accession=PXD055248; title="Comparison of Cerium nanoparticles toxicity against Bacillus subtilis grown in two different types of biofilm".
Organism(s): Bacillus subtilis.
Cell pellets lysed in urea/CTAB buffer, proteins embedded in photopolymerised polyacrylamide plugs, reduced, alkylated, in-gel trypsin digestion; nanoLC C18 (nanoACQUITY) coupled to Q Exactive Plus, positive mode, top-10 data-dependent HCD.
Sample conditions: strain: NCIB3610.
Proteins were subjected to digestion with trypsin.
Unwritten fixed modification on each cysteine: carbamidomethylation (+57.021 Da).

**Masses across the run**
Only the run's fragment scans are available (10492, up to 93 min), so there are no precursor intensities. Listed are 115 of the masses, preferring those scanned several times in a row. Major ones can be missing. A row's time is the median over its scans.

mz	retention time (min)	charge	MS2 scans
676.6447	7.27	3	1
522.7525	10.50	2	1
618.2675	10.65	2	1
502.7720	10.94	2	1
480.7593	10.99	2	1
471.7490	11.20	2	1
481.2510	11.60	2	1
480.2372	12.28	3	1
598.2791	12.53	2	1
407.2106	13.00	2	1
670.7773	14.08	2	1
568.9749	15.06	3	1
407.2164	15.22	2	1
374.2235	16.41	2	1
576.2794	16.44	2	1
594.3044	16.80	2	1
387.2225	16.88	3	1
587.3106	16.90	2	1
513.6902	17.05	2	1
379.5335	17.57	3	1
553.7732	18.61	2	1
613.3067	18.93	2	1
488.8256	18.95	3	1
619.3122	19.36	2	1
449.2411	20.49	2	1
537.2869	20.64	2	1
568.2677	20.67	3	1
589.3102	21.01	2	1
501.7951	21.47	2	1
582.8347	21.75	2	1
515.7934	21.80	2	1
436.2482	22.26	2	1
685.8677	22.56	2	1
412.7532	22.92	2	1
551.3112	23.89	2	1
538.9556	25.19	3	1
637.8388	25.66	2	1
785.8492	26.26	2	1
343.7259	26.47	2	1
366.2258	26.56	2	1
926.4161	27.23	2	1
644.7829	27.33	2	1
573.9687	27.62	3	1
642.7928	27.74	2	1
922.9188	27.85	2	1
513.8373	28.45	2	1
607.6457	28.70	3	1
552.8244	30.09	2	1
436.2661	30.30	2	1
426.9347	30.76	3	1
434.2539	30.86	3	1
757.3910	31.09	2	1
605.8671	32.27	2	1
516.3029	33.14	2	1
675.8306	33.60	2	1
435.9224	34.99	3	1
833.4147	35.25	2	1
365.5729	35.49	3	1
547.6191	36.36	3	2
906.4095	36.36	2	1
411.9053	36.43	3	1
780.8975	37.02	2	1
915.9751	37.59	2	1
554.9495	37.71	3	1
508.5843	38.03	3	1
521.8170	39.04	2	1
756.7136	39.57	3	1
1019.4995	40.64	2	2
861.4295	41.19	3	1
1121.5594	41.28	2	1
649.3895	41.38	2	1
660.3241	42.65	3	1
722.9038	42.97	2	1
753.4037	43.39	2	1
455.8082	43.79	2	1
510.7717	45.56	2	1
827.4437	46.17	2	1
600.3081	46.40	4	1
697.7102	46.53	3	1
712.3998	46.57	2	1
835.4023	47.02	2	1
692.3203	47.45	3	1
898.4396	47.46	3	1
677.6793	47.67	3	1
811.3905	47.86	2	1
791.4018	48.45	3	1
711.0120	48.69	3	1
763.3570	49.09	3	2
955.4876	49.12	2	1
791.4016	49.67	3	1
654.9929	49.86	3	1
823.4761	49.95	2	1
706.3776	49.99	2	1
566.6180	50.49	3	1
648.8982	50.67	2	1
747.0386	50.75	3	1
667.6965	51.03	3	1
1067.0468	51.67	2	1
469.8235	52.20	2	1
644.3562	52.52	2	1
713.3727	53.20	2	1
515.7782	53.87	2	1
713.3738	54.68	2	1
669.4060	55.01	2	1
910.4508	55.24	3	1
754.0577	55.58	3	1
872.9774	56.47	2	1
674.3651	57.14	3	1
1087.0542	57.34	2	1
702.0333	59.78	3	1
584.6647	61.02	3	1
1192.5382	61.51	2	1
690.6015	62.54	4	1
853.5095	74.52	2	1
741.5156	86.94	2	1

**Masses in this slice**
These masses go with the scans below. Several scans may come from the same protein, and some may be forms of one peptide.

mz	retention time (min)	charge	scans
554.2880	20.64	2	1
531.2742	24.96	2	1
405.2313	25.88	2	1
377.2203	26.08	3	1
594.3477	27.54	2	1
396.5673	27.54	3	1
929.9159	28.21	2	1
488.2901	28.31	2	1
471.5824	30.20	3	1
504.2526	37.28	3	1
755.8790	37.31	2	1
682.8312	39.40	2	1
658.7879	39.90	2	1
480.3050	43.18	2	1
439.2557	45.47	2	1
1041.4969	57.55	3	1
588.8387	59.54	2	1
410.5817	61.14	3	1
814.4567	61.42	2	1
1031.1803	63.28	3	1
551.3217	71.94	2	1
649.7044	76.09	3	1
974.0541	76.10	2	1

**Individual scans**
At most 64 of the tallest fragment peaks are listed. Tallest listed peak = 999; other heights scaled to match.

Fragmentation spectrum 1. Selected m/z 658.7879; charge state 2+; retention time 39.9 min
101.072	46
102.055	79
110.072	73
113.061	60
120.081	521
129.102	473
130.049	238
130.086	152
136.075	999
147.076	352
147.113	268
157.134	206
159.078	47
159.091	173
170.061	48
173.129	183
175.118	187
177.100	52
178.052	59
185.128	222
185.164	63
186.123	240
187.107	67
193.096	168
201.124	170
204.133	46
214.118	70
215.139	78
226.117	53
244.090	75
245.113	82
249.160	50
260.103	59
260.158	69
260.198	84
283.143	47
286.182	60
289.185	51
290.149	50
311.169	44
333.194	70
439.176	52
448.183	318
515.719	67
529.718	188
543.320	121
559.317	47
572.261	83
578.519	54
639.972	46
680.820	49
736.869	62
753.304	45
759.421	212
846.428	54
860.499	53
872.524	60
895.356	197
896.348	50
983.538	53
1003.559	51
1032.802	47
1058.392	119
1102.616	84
Marked peaks: nothing assigned
Suggested sequence: not identified

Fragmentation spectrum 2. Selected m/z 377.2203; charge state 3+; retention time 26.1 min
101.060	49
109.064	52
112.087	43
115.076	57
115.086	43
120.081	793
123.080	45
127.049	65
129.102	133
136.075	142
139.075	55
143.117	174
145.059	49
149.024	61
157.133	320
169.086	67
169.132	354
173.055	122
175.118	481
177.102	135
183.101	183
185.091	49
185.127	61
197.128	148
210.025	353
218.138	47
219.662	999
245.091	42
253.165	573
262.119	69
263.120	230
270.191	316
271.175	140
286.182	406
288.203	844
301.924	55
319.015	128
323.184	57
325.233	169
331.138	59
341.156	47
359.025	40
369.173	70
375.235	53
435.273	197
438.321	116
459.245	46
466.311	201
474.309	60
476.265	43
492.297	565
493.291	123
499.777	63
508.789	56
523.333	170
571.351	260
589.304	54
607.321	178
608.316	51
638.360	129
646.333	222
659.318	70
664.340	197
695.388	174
Marked peaks: 112.087 imm. R-NH3, 120.081 imm. F, 145.059 internal GD-CO, 169.132 internal PV-CO, 173.055 internal GD, 175.118 y1, 197.128 internal PV, 218.138 y3 2+, 253.165 b2-NH3, 270.191 b2, 271.175 y2-NH3, 288.203 y2, 435.273 y3, 438.321 a4, 466.311 b4, 492.297 y4, 499.777 y9-H2O 2+, 508.789 y9 2+, 523.333 b5, 589.304 y5-H2O, 607.321 y5, 638.360 b6, 646.333 y6-H2O, 664.340 y6, 695.388 b7
Suggested sequence: LRPVGDGFIR
ID confidence: 99%

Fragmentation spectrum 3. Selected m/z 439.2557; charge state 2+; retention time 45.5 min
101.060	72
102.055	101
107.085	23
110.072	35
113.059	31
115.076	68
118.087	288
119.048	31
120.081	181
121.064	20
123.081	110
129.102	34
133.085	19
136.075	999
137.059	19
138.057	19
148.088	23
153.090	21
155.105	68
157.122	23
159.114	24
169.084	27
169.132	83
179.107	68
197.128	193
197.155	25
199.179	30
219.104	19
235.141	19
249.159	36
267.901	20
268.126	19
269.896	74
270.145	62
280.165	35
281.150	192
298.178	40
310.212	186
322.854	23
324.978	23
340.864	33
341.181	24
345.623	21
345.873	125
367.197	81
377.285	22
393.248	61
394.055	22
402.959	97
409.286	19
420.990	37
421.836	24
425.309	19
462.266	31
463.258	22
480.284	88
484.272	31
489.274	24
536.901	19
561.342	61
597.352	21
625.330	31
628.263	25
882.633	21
Marked peaks: 118.087 y1, 136.075 imm. Y, 159.114 a2, 270.145 b3-H2O, 280.165 internal TPV-H2O, 281.150 y2, 298.178 internal TPV, 310.212 internal PVL, 367.197 b4-H2O, 484.272 b5, 597.352 b6
Suggested sequence: VSTPVLYV
ID confidence: 90%

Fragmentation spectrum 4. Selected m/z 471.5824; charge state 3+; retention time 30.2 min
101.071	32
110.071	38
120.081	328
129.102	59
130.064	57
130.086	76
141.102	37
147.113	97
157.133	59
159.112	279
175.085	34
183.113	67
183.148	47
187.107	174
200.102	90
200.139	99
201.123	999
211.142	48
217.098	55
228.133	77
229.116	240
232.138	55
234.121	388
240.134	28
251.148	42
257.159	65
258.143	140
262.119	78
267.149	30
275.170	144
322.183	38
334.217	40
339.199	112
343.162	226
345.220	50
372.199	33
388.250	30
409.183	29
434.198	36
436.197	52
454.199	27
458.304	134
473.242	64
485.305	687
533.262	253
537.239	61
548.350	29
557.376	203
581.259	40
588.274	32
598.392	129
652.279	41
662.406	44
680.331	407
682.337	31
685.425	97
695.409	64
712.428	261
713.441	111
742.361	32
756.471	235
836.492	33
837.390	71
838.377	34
Marked peaks: 110.071 imm. H, 157.133 a2, 232.138 y2, 372.199 y4-CH4SO, 436.197 y4, 473.242 y5-CH4SO, 537.239 y5, 548.350 b5, 588.274 y6-CH4SO, 652.279 y6, 662.406 b6
Suggested sequence: LAIHINVDTGM[Oxidation]GR
ID confidence: 90%

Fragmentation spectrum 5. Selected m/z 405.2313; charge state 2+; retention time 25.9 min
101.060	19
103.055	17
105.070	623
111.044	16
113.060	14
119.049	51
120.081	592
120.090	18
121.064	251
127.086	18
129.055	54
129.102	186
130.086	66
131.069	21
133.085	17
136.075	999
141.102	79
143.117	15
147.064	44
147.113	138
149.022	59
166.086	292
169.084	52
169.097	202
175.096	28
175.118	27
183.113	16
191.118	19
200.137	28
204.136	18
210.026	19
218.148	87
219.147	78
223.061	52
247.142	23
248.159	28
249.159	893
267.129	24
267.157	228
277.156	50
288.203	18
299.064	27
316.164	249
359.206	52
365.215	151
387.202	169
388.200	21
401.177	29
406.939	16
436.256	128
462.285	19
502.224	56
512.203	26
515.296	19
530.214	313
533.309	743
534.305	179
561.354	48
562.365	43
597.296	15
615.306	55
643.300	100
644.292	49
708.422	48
Marked peaks: 120.081 imm. F, 129.102 y1-H2O, 130.086 y1-NH3, 136.075 imm. Y, 141.102 internal PA-CO, 147.113 y1, 169.097 internal PA, 218.148 y2, 249.159 a2, 267.157 y5 2+, 277.156 b2, 316.164 internal PAF, 365.215 y3, 387.202 internal PAFA, 436.256 y4, 533.309 y5
Suggested sequence: YIPAFAK
ID confidence: 98%

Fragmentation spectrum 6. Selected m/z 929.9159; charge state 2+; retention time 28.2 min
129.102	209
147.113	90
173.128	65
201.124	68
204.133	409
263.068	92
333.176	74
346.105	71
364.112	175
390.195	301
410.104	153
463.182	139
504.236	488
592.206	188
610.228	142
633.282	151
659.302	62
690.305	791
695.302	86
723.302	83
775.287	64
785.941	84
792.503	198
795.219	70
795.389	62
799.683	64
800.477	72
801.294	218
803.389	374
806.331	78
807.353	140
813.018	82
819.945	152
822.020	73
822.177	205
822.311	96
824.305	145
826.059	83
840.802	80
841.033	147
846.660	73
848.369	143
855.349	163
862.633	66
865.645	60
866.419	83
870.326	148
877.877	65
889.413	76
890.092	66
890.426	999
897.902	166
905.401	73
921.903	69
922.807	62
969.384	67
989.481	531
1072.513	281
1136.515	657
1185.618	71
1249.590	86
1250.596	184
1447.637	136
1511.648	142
Marked peaks: 129.102 y1-H2O, 147.113 y1, 173.128 a2, 201.124 b2, 204.133 y2, 333.176 y3, 390.195 y4, 410.104 internal MDM[Dioxidation], 504.236 y5, 592.206 b5-H2O, 610.228 b5, 633.282 y6, 690.305 y7, 723.302 b6, 803.389 y8, 870.326 b7, 890.426 y9, 989.481 y10, 1136.515 y11, 1249.590 y12
Suggested sequence: VTMDM[Dioxidation]IM[Oxidation]VSLGENGEGK
ID confidence: 75%
Alternatives: VTM[Dioxidation]DMIM[Oxidation]VSLGENGEGK, probability 15%
These differ only in where the modification sits.

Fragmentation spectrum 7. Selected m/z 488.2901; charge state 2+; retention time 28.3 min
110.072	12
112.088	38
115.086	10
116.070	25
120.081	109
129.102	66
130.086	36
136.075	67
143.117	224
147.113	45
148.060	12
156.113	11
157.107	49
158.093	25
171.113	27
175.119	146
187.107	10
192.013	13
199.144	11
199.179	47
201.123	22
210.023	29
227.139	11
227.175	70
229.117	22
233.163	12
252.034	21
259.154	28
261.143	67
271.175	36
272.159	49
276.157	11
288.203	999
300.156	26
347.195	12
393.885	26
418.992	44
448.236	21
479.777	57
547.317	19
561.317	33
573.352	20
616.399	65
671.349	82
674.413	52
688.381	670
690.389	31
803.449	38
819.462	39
Marked peaks: 112.088 imm. R-NH3, 120.081 imm. F, 143.117 internal IG-CO, 157.107 y1-H2O, 158.093 y1-NH3, 171.113 internal IG, 175.119 y1, 201.123 internal DL-CO, 229.117 internal DL, 271.175 y2-NH3, 288.203 y2, 479.777 precursor-NH3 2+, 573.352 b5, 671.349 b6-NH3, 688.381 b6, 819.462 y7
Suggested sequence: RFIGVDLR
ID confidence: 95%

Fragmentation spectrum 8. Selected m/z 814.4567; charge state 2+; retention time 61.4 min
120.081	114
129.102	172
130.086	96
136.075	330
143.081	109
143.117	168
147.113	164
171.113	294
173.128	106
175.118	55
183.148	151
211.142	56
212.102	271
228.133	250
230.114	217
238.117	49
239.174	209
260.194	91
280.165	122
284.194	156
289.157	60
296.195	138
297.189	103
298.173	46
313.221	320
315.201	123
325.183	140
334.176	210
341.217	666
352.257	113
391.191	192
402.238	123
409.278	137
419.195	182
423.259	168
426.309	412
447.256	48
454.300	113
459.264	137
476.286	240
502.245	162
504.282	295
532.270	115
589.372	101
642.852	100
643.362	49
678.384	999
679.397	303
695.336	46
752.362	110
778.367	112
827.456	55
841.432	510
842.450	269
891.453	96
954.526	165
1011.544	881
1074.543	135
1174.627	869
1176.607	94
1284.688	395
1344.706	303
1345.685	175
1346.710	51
Marked peaks: 129.102 y1-H2O, 130.086 y1-NH3, 136.075 imm. Y, 143.117 a2, 147.113 y1, 171.113 b2, 228.133 internal GIG, 260.194 y2, 284.194 b3, 313.221 a4, 334.176 internal GLY, 341.217 b4, 423.259 y3, 426.309 a5, 447.256 internal IGLY, 454.300 b5, 476.286 y4-H2O, 678.384 y6, 841.432 y7, 954.526 y8, 1011.544 y9, 1174.627 y10, 1344.706 y12
Suggested sequence: LGIGLYGLYPSAYIK
ID confidence: 99%

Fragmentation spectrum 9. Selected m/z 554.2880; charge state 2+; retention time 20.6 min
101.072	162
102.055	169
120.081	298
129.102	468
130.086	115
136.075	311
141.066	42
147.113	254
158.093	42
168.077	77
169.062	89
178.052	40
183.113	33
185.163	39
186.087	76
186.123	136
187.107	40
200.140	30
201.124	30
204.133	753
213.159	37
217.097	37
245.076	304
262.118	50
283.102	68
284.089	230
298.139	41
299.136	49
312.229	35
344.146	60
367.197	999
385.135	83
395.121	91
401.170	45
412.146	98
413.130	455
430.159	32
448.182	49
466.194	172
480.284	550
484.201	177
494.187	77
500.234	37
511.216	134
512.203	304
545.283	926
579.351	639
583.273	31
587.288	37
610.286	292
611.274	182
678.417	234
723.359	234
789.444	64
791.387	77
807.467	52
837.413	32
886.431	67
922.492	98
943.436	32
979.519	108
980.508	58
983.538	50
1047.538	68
Marked peaks: 101.072 a1, 102.055 imm. E, 129.102 y1-H2O, 130.086 y1-NH3, 136.075 imm. Y, 147.113 y1, 158.093 a2, 168.077 b2-H2O, 169.062 b2-NH3, 185.163 internal VI-CO, 186.087 b2, 186.123 y2-H2O, 187.107 y2-NH3, 204.133 y2, 213.159 internal VI, 245.076 internal DE, 283.102 b3-H2O, 284.089 b3-NH3, 312.229 internal VVI, 344.146 internal DEV, 367.197 y3, 401.170 internal GDEV, 412.146 b4-H2O, 413.130 b4-NH3, 430.159 b4, 480.284 y4, 511.216 b5-H2O, 512.203 b5-NH3, 545.283 precursor-H2O 2+, 579.351 y5, 610.286 b6-H2O, 611.274 b6-NH3, 678.417 y6, 723.359 b7-H2O, 789.444 y7-H2O, 807.467 y7, 886.431 b8-H2O, 922.492 y8, 943.436 b9-H2O, 979.519 y9
Suggested sequence: QGDEVVIYGK
ID confidence: 99%

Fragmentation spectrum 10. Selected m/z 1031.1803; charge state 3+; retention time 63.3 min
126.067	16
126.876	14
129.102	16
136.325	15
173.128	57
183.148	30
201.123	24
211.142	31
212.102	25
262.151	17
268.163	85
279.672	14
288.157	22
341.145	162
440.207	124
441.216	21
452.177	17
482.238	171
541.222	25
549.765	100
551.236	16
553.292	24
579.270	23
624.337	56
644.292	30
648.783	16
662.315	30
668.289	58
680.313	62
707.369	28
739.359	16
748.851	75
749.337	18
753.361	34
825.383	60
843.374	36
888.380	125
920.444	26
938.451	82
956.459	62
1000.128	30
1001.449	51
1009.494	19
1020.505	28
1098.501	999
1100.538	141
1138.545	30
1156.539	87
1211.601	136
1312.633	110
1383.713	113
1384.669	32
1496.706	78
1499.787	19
Marked peaks: 173.128 a2, 183.148 internal LP-CO, 201.123 b2, 211.142 internal LP, 212.102 internal PN, 262.151 y2, 268.163 internal PIG, 288.157 b3, 341.145 internal EPN, 440.207 internal PNEV, 482.238 y4, 549.765 y10 2+, 553.292 internal PNEVI, 579.270 b6, 662.315 b7-H2O, 668.289 y6, 680.313 b7, 825.383 b8-H2O, 843.374 b8, 888.380 y8, 938.451 b9-H2O, 956.459 b9, 1001.449 y9, 1009.494 b10-H2O, 1098.501 y10, 1138.545 b11-H2O, 1156.539 b11, 1211.601 y11, 1312.633 y12, 1383.713 y13, 1496.706 b14
Suggested sequence: TVSYGATYIAEPNEVIATLPIGYADGYSR
ID confidence: 99%

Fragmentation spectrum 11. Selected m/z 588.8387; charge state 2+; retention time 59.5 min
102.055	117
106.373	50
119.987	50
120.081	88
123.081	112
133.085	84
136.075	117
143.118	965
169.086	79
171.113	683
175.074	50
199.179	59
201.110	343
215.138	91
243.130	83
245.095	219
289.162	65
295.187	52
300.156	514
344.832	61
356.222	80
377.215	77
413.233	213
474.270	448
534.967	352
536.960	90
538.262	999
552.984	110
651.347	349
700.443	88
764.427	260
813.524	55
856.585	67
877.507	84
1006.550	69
Marked peaks: 102.055 imm. E, 120.081 imm. F, 143.118 a2, 171.113 b2, 215.138 internal IE-CO, 243.130 internal IE, 300.156 b3, 377.215 y3-CH4SO, 413.233 b4, 538.262 y4, 651.347 y5, 764.427 y6, 877.507 y7, 1006.550 y8
Suggested sequence: GIELLLPM[Oxidation]FK
ID confidence: 98%

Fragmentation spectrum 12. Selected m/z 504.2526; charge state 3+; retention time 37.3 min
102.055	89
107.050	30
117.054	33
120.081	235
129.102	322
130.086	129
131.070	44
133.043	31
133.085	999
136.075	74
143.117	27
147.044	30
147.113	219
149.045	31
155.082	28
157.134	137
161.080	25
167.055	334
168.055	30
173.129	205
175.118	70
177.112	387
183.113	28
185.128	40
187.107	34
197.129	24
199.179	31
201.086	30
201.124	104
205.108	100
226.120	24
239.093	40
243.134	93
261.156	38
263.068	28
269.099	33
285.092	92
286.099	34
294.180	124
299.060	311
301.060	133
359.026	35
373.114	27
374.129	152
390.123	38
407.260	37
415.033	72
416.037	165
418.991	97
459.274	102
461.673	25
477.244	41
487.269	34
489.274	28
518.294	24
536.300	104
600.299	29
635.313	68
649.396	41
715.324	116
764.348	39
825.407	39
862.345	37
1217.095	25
Marked peaks: 102.055 imm. E, 120.081 b2-H2O 2+, 129.102 y1-H2O, 130.086 y1-NH3, 147.113 y1, 294.180 y2, 407.260 y3, 518.294 y4-H2O, 536.300 y4, 600.299 b5, 649.396 y5, 715.324 b6, 862.345 b7
Suggested sequence: KQDIDDM[Oxidation]IELFK
ID confidence: 99%

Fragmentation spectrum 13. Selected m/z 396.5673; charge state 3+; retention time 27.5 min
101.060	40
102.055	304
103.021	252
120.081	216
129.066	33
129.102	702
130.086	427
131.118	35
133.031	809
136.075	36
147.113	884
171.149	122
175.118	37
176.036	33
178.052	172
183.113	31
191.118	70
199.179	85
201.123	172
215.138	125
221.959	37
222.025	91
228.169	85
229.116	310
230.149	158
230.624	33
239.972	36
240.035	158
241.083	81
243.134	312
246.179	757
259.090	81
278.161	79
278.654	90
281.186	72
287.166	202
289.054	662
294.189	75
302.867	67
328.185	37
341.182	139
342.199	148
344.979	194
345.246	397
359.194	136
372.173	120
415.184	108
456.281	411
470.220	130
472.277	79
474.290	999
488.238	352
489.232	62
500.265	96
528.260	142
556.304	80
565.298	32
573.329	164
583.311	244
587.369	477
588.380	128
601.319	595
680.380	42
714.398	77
Marked peaks: 102.055 imm. E, 129.102 y1-H2O, 130.086 y1-NH3, 147.113 y1, 201.123 internal EV-CO, 215.138 internal EL-CO, 228.169 y2-H2O, 229.116 internal EV, 230.149 b2, 241.083 internal EE-H2O, 243.134 internal EL, 246.179 y2, 259.090 internal EE, 294.189 y5 2+, 328.185 internal EVV, 341.182 b3-H2O, 342.199 internal LEV, 345.246 y3, 359.194 b3, 372.173 internal EEL, 456.281 y4-H2O, 470.220 b4-H2O, 474.290 y4, 488.238 b4, 583.311 b5-H2O, 587.369 y5, 601.319 b5, 714.398 b6
Suggested sequence: TKEELLEVVK
ID confidence: 99%

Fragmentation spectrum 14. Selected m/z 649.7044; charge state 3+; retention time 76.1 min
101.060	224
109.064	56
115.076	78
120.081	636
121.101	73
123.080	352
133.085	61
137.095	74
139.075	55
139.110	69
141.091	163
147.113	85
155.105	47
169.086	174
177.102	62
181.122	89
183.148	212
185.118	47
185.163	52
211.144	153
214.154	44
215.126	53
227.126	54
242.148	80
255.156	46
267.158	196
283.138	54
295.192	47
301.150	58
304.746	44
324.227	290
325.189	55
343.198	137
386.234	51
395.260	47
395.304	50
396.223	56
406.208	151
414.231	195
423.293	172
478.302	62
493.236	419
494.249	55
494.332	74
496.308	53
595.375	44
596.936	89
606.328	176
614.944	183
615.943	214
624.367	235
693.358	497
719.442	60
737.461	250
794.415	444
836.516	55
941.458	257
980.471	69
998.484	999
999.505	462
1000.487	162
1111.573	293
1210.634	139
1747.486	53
Marked peaks: 120.081 imm. F, 147.113 y1, 183.148 internal PI-CO, 211.144 internal PI, 214.154 a3, 242.148 b3, 324.227 internal PIL, 325.189 b4-H2O, 343.198 b4, 386.234 a5, 395.260 internal APIL, 396.223 b5-H2O, 406.208 y3, 414.231 b5, 423.293 internal PILV, 493.236 y4, 606.328 y5, 624.367 b7, 693.358 y6, 719.442 b8-H2O, 737.461 b8, 794.415 y7, 836.516 b9, 941.458 y8, 980.471 y9-H2O, 998.484 y9, 1111.573 y10, 1210.634 y11
Suggested sequence: AGITAPILVLGFTSLSCVK
ID confidence: 99%

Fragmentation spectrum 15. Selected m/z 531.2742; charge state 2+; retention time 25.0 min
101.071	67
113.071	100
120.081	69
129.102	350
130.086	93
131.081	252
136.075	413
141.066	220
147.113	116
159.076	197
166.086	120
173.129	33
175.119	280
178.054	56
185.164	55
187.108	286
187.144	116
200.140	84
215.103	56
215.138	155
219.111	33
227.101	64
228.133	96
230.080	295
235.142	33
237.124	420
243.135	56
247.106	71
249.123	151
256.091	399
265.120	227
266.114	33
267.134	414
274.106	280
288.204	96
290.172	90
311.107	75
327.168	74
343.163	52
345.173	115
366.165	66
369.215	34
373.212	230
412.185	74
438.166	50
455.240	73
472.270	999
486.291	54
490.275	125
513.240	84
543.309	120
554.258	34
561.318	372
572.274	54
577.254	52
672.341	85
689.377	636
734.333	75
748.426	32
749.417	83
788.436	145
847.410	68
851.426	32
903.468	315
Marked peaks: nothing assigned
Suggested sequence: not identified

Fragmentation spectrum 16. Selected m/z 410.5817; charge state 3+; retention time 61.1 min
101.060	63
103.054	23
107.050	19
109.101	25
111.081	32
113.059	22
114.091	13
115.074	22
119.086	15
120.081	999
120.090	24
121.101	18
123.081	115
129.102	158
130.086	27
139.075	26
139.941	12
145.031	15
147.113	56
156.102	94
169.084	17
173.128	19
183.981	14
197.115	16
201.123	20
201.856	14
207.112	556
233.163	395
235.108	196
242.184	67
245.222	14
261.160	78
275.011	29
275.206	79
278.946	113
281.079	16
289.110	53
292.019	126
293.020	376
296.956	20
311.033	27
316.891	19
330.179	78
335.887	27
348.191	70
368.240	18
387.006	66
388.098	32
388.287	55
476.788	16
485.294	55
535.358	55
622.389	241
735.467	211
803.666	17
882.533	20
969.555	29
Marked peaks: 120.081 imm. F, 129.102 y1-H2O, 130.086 y1-NH3, 147.113 y1, 173.128 internal IS-CO, 201.123 internal IS, 207.112 internal SF-CO, 233.163 a2, 235.108 internal SF, 242.184 internal LK, 261.160 b2, 275.206 y2, 330.179 b3-H2O, 348.191 b3, 368.240 y6 2+, 388.287 y3, 476.788 y8-NH3 2+, 485.294 y8 2+, 535.358 y4, 622.389 y5, 735.467 y6, 882.533 y7, 969.555 y8
Suggested sequence: FISFLSFLKK
ID confidence: 99%

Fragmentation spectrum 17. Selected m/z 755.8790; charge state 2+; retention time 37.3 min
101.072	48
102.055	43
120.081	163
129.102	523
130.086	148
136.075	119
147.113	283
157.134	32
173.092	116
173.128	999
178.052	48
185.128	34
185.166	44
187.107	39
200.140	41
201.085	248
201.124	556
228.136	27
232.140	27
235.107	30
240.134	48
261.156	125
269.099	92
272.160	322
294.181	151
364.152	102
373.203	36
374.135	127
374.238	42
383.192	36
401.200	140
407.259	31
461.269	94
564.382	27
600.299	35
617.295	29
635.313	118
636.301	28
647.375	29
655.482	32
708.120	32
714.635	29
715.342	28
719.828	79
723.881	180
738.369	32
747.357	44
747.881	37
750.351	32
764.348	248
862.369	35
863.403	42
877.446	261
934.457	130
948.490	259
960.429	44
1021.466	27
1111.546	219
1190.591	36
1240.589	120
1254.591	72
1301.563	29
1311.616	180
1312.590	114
The same neutral mass as scan 12, at another charge and at about the same time. The peaks in common include scan 12's b5, y1, y2 and y3.
Marked peaks: 101.072 imm. Q, 102.055 imm. E, 120.081 imm. F, 129.102 y1-H2O, 130.086 y1-NH3, 147.113 y1, 240.134 b2-NH3, 294.181 y2, 407.259 y3, 600.299 b5, 723.881 precursor-CH4SO 2+, 747.357 precursor-NH3 2+, 862.369 b7, 1190.591 y10-CH4SO, 1254.591 y10
Suggested sequence: KQDIDDM[Oxidation]IELFK
ID confidence: 90%

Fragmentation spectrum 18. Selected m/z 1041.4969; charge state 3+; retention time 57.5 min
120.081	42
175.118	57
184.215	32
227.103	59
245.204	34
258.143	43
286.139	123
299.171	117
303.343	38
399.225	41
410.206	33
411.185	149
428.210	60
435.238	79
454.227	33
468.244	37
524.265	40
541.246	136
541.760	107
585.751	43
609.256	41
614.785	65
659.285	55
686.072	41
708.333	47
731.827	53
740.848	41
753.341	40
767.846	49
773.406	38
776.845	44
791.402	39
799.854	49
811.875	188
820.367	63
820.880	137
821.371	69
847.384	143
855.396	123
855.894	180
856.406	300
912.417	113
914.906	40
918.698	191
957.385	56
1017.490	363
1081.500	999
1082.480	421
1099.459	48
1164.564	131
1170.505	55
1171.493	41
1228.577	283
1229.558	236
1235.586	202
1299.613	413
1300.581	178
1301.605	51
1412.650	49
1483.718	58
Marked peaks: 120.081 imm. F, 175.118 y1, 227.103 internal PE, 299.171 b3, 410.206 b4-H2O, 411.185 b4-NH3, 428.210 b4, 435.238 y3, 524.265 b5-NH3, 541.246 y9 2+, 614.785 y10 2+, 708.333 y6, 791.402 y7-CH4SO, 811.875 b15-NH3 2+, 820.367 b15 2+, 847.384 b16-NH3 2+, 855.396 y7, 855.894 b16 2+, 912.417 y17-NH3 2+, 1017.490 y9-CH4SO, 1081.500 y9, 1164.564 y10-CH4SO, 1228.577 y10, 1299.613 y11, 1412.650 y25 2+, 1483.718 y13
Suggested sequence: QGIELPTVHM[Oxidation]CNTAAAIAFPEFSADM[Oxidation]IR
ID confidence: 90%

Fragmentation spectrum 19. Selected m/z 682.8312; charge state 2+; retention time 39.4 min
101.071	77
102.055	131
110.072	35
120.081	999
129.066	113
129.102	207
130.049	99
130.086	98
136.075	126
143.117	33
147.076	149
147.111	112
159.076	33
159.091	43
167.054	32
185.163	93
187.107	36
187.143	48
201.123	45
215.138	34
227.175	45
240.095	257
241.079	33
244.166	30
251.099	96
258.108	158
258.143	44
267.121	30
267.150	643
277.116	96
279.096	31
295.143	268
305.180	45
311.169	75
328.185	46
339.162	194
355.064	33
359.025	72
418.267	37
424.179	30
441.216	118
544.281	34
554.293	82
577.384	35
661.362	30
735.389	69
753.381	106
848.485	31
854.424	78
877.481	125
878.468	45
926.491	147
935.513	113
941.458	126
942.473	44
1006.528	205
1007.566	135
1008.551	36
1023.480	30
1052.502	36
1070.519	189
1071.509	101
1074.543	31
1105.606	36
Marked peaks: 102.055 imm. E, 120.081 imm. F, 129.102 y1-H2O, 130.086 y1-NH3, 147.111 y1, 267.150 a2, 295.143 b2, 424.179 b3, 441.216 y3, 554.293 y4, 753.381 y6, 854.424 y7, 941.458 y8, 1052.502 y9-H2O, 1070.519 y9
Suggested sequence: FFESTAQIM[Oxidation]FK
ID confidence: 99%

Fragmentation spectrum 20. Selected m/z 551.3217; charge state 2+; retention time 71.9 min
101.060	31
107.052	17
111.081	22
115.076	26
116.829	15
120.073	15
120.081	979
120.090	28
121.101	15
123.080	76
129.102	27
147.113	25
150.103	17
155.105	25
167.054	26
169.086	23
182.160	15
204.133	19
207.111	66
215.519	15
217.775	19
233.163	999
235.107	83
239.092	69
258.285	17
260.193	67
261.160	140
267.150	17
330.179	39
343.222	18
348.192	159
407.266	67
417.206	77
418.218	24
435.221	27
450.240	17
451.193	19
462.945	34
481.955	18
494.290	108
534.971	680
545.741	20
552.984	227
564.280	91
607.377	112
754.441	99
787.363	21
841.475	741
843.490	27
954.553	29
Relative to scan 16, the neutral mass is about 128.09 Da lighter. Shared peaks include that scan's b2, b3 and y1. Moved by the same mass: scan 16's y3 to 260.193 (y2 here), y4 to 407.266 (y3 here), y5 to 494.290 (y4 here), y6 to 607.377 (y5 here), y7 to 754.441 (y6 here).
Marked peaks: 120.081 imm. F, 129.102 y1-H2O, 147.113 y1, 207.111 internal SF-CO, 233.163 a2, 235.107 internal SF, 260.193 y2, 261.160 b2, 330.179 b3-H2O, 348.192 b3, 407.266 y3, 435.221 internal SFLS, 494.290 y4, 607.377 y5, 754.441 y6, 841.475 y7, 954.553 y8
Suggested sequence: FISFLSFLK
ID confidence: 99%

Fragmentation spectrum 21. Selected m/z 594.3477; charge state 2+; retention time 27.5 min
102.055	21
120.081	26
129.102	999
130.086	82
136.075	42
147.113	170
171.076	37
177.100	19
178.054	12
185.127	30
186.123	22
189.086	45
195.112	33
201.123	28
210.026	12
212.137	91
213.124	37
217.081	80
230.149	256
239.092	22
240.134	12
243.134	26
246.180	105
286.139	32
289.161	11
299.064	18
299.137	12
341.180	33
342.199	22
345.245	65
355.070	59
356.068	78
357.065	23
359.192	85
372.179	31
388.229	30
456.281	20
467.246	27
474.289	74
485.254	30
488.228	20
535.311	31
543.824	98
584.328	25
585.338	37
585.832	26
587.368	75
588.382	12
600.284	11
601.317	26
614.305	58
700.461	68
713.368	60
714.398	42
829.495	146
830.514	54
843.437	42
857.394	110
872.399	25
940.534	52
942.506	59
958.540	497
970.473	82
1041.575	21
The same neutral mass as scan 13, at another charge and at about the same time. The peaks in common include that scan's b4, b5, b6, y1, y2, y3, y4 and y5.
Marked peaks: 102.055 imm. E, 129.102 y1-H2O, 130.086 y1-NH3, 147.113 y1, 212.137 b2-H2O, 213.124 b2-NH3, 230.149 b2, 243.134 internal EL, 246.180 y2, 341.180 b3-H2O, 342.199 internal LEV, 345.245 y3, 359.192 b3, 456.281 y4-H2O, 474.289 y4, 488.228 b4, 535.311 y9-NH3 2+, 543.824 y9 2+, 585.338 precursor-H2O 2+, 585.832 precursor-NH3 2+, 587.368 y5, 601.317 b5, 700.461 y6, 714.398 b6, 829.495 y7, 843.437 b7, 940.534 y8-H2O, 942.506 b8, 958.540 y8, 1041.575 b9
Suggested sequence: TKEELLEVVK
ID confidence: 99%

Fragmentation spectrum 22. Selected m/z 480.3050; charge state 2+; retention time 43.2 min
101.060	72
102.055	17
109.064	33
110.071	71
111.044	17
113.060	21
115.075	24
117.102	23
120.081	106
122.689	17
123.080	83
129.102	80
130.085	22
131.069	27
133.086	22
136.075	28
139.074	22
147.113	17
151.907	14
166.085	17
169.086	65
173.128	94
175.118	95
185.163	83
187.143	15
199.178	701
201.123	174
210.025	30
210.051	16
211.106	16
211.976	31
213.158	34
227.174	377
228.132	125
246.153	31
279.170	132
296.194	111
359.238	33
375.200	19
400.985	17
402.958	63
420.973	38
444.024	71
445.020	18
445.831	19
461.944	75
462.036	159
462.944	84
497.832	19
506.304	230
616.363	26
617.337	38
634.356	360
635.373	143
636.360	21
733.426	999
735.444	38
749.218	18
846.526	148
Marked peaks: 120.081 imm. F, 175.118 y1, 185.163 internal IV-CO, 199.178 a2, 213.158 internal IV, 227.174 b2, 228.132 internal VQ, 246.153 y2, 359.238 y3, 375.200 internal VQF, 506.304 y4, 617.337 y5-NH3, 634.356 y5, 733.426 y6, 846.526 y7
Suggested sequence: IIVQFLAR
ID confidence: 99%

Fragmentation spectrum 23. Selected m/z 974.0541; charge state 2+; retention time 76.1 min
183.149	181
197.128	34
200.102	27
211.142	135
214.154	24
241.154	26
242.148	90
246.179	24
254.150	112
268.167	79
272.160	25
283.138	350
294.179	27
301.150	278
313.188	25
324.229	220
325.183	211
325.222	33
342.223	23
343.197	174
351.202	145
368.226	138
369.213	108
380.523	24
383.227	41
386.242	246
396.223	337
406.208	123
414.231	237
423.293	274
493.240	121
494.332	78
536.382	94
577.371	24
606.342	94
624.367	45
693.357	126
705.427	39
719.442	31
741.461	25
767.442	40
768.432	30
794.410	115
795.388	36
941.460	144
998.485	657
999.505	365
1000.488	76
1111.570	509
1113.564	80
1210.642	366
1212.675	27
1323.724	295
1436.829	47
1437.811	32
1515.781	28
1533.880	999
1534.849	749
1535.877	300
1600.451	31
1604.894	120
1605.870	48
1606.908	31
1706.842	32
The same neutral mass as scan 14, at another charge and at about the same time. Shared peaks include that scan's y3, y4, y6, y7, y8, y9, y10 and y11.
Marked peaks: 183.149 internal PI-CO, 211.142 internal PI, 214.154 a3, 242.148 b3, 246.179 y2, 254.150 internal GIT-H2O, 272.160 internal GIT, 325.183 b4-H2O, 343.197 b4, 383.227 internal ITAP, 396.223 b5-H2O, 406.208 y3, 414.231 b5, 423.293 internal PILV, 493.240 y4, 624.367 b7, 693.357 y6, 719.442 b8-H2O, 767.442 y14 2+, 794.410 y7, 941.460 y8, 998.485 y9, 1111.570 y10, 1210.642 y11, 1323.724 y12, 1533.880 y14, 1604.894 y15
Suggested sequence: AGITAPILVLGFTSLSCVK
ID confidence: 99%

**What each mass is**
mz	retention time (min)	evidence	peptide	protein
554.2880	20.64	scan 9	QGDEVVIYGK	alr2
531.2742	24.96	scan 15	unlabelled	-
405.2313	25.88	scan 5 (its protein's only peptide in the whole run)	YIPAFAK	rpe (rests on one peptide)
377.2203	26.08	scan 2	LRPVGDGFIR	gltP
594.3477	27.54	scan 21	TKEELLEVVK	alr2
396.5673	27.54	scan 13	TKEELLEVVK	alr2
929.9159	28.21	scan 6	VTMDM[Dioxidation]IM[Oxidation]VSLGENGEGK (site uncertain)	alr2
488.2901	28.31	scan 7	RFIGVDLR	yisY
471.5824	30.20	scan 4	LAIHINVDTGM[Oxidation]GR	alr2
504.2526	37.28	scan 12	KQDIDDM[Oxidation]IELFK	yisY
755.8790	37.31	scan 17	KQDIDDM[Oxidation]IELFK	yisY
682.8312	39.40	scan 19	FFESTAQIM[Oxidation]FK	gltP
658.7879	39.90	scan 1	unlabelled	-
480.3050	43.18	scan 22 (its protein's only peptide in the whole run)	IIVQFLAR	pksM (rests on one peptide)
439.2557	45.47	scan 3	VSTPVLYV	alr2
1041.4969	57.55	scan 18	QGIELPTVHM[Oxidation]CNTAAAIAFPEFSADM[Oxidation]IR	alr2
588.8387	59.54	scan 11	GIELLLPM[Oxidation]FK	gltP
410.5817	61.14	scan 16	FISFLSFLKK	alr2
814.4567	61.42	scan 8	LGIGLYGLYPSAYIK	alr2
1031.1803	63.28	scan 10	TVSYGATYIAEPNEVIATLPIGYADGYSR	alr2
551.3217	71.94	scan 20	FISFLSFLK	alr2
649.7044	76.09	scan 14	AGITAPILVLGFTSLSCVK	alr2
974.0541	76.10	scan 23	AGITAPILVLGFTSLSCVK	alr2

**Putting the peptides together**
- Scans 2, 11 and 19: 3 peptides of Proton/glutamate-aspartate symporter (gltP, P39817). These scans cover residues 30-39, 172-182 and 207-216 of its 414 residues.
- Scans 3, 4, 6, 8, 9, 10, 13, 14, 16, 18, 20, 21 and 23: 11 peptides of Alanine racemase 2 (alr2, P94494). These scans cover residues 76-94, 127-139, 144-153, 188-240, 269-297, 318-344 and 387-394 of its 394 residues.
- Scans 7, 12 and 17: 2 peptides of AB hydrolase superfamily protein YisY (yisY, O06734). These scans cover residues 50-57 and 139-150 of its 268 residues.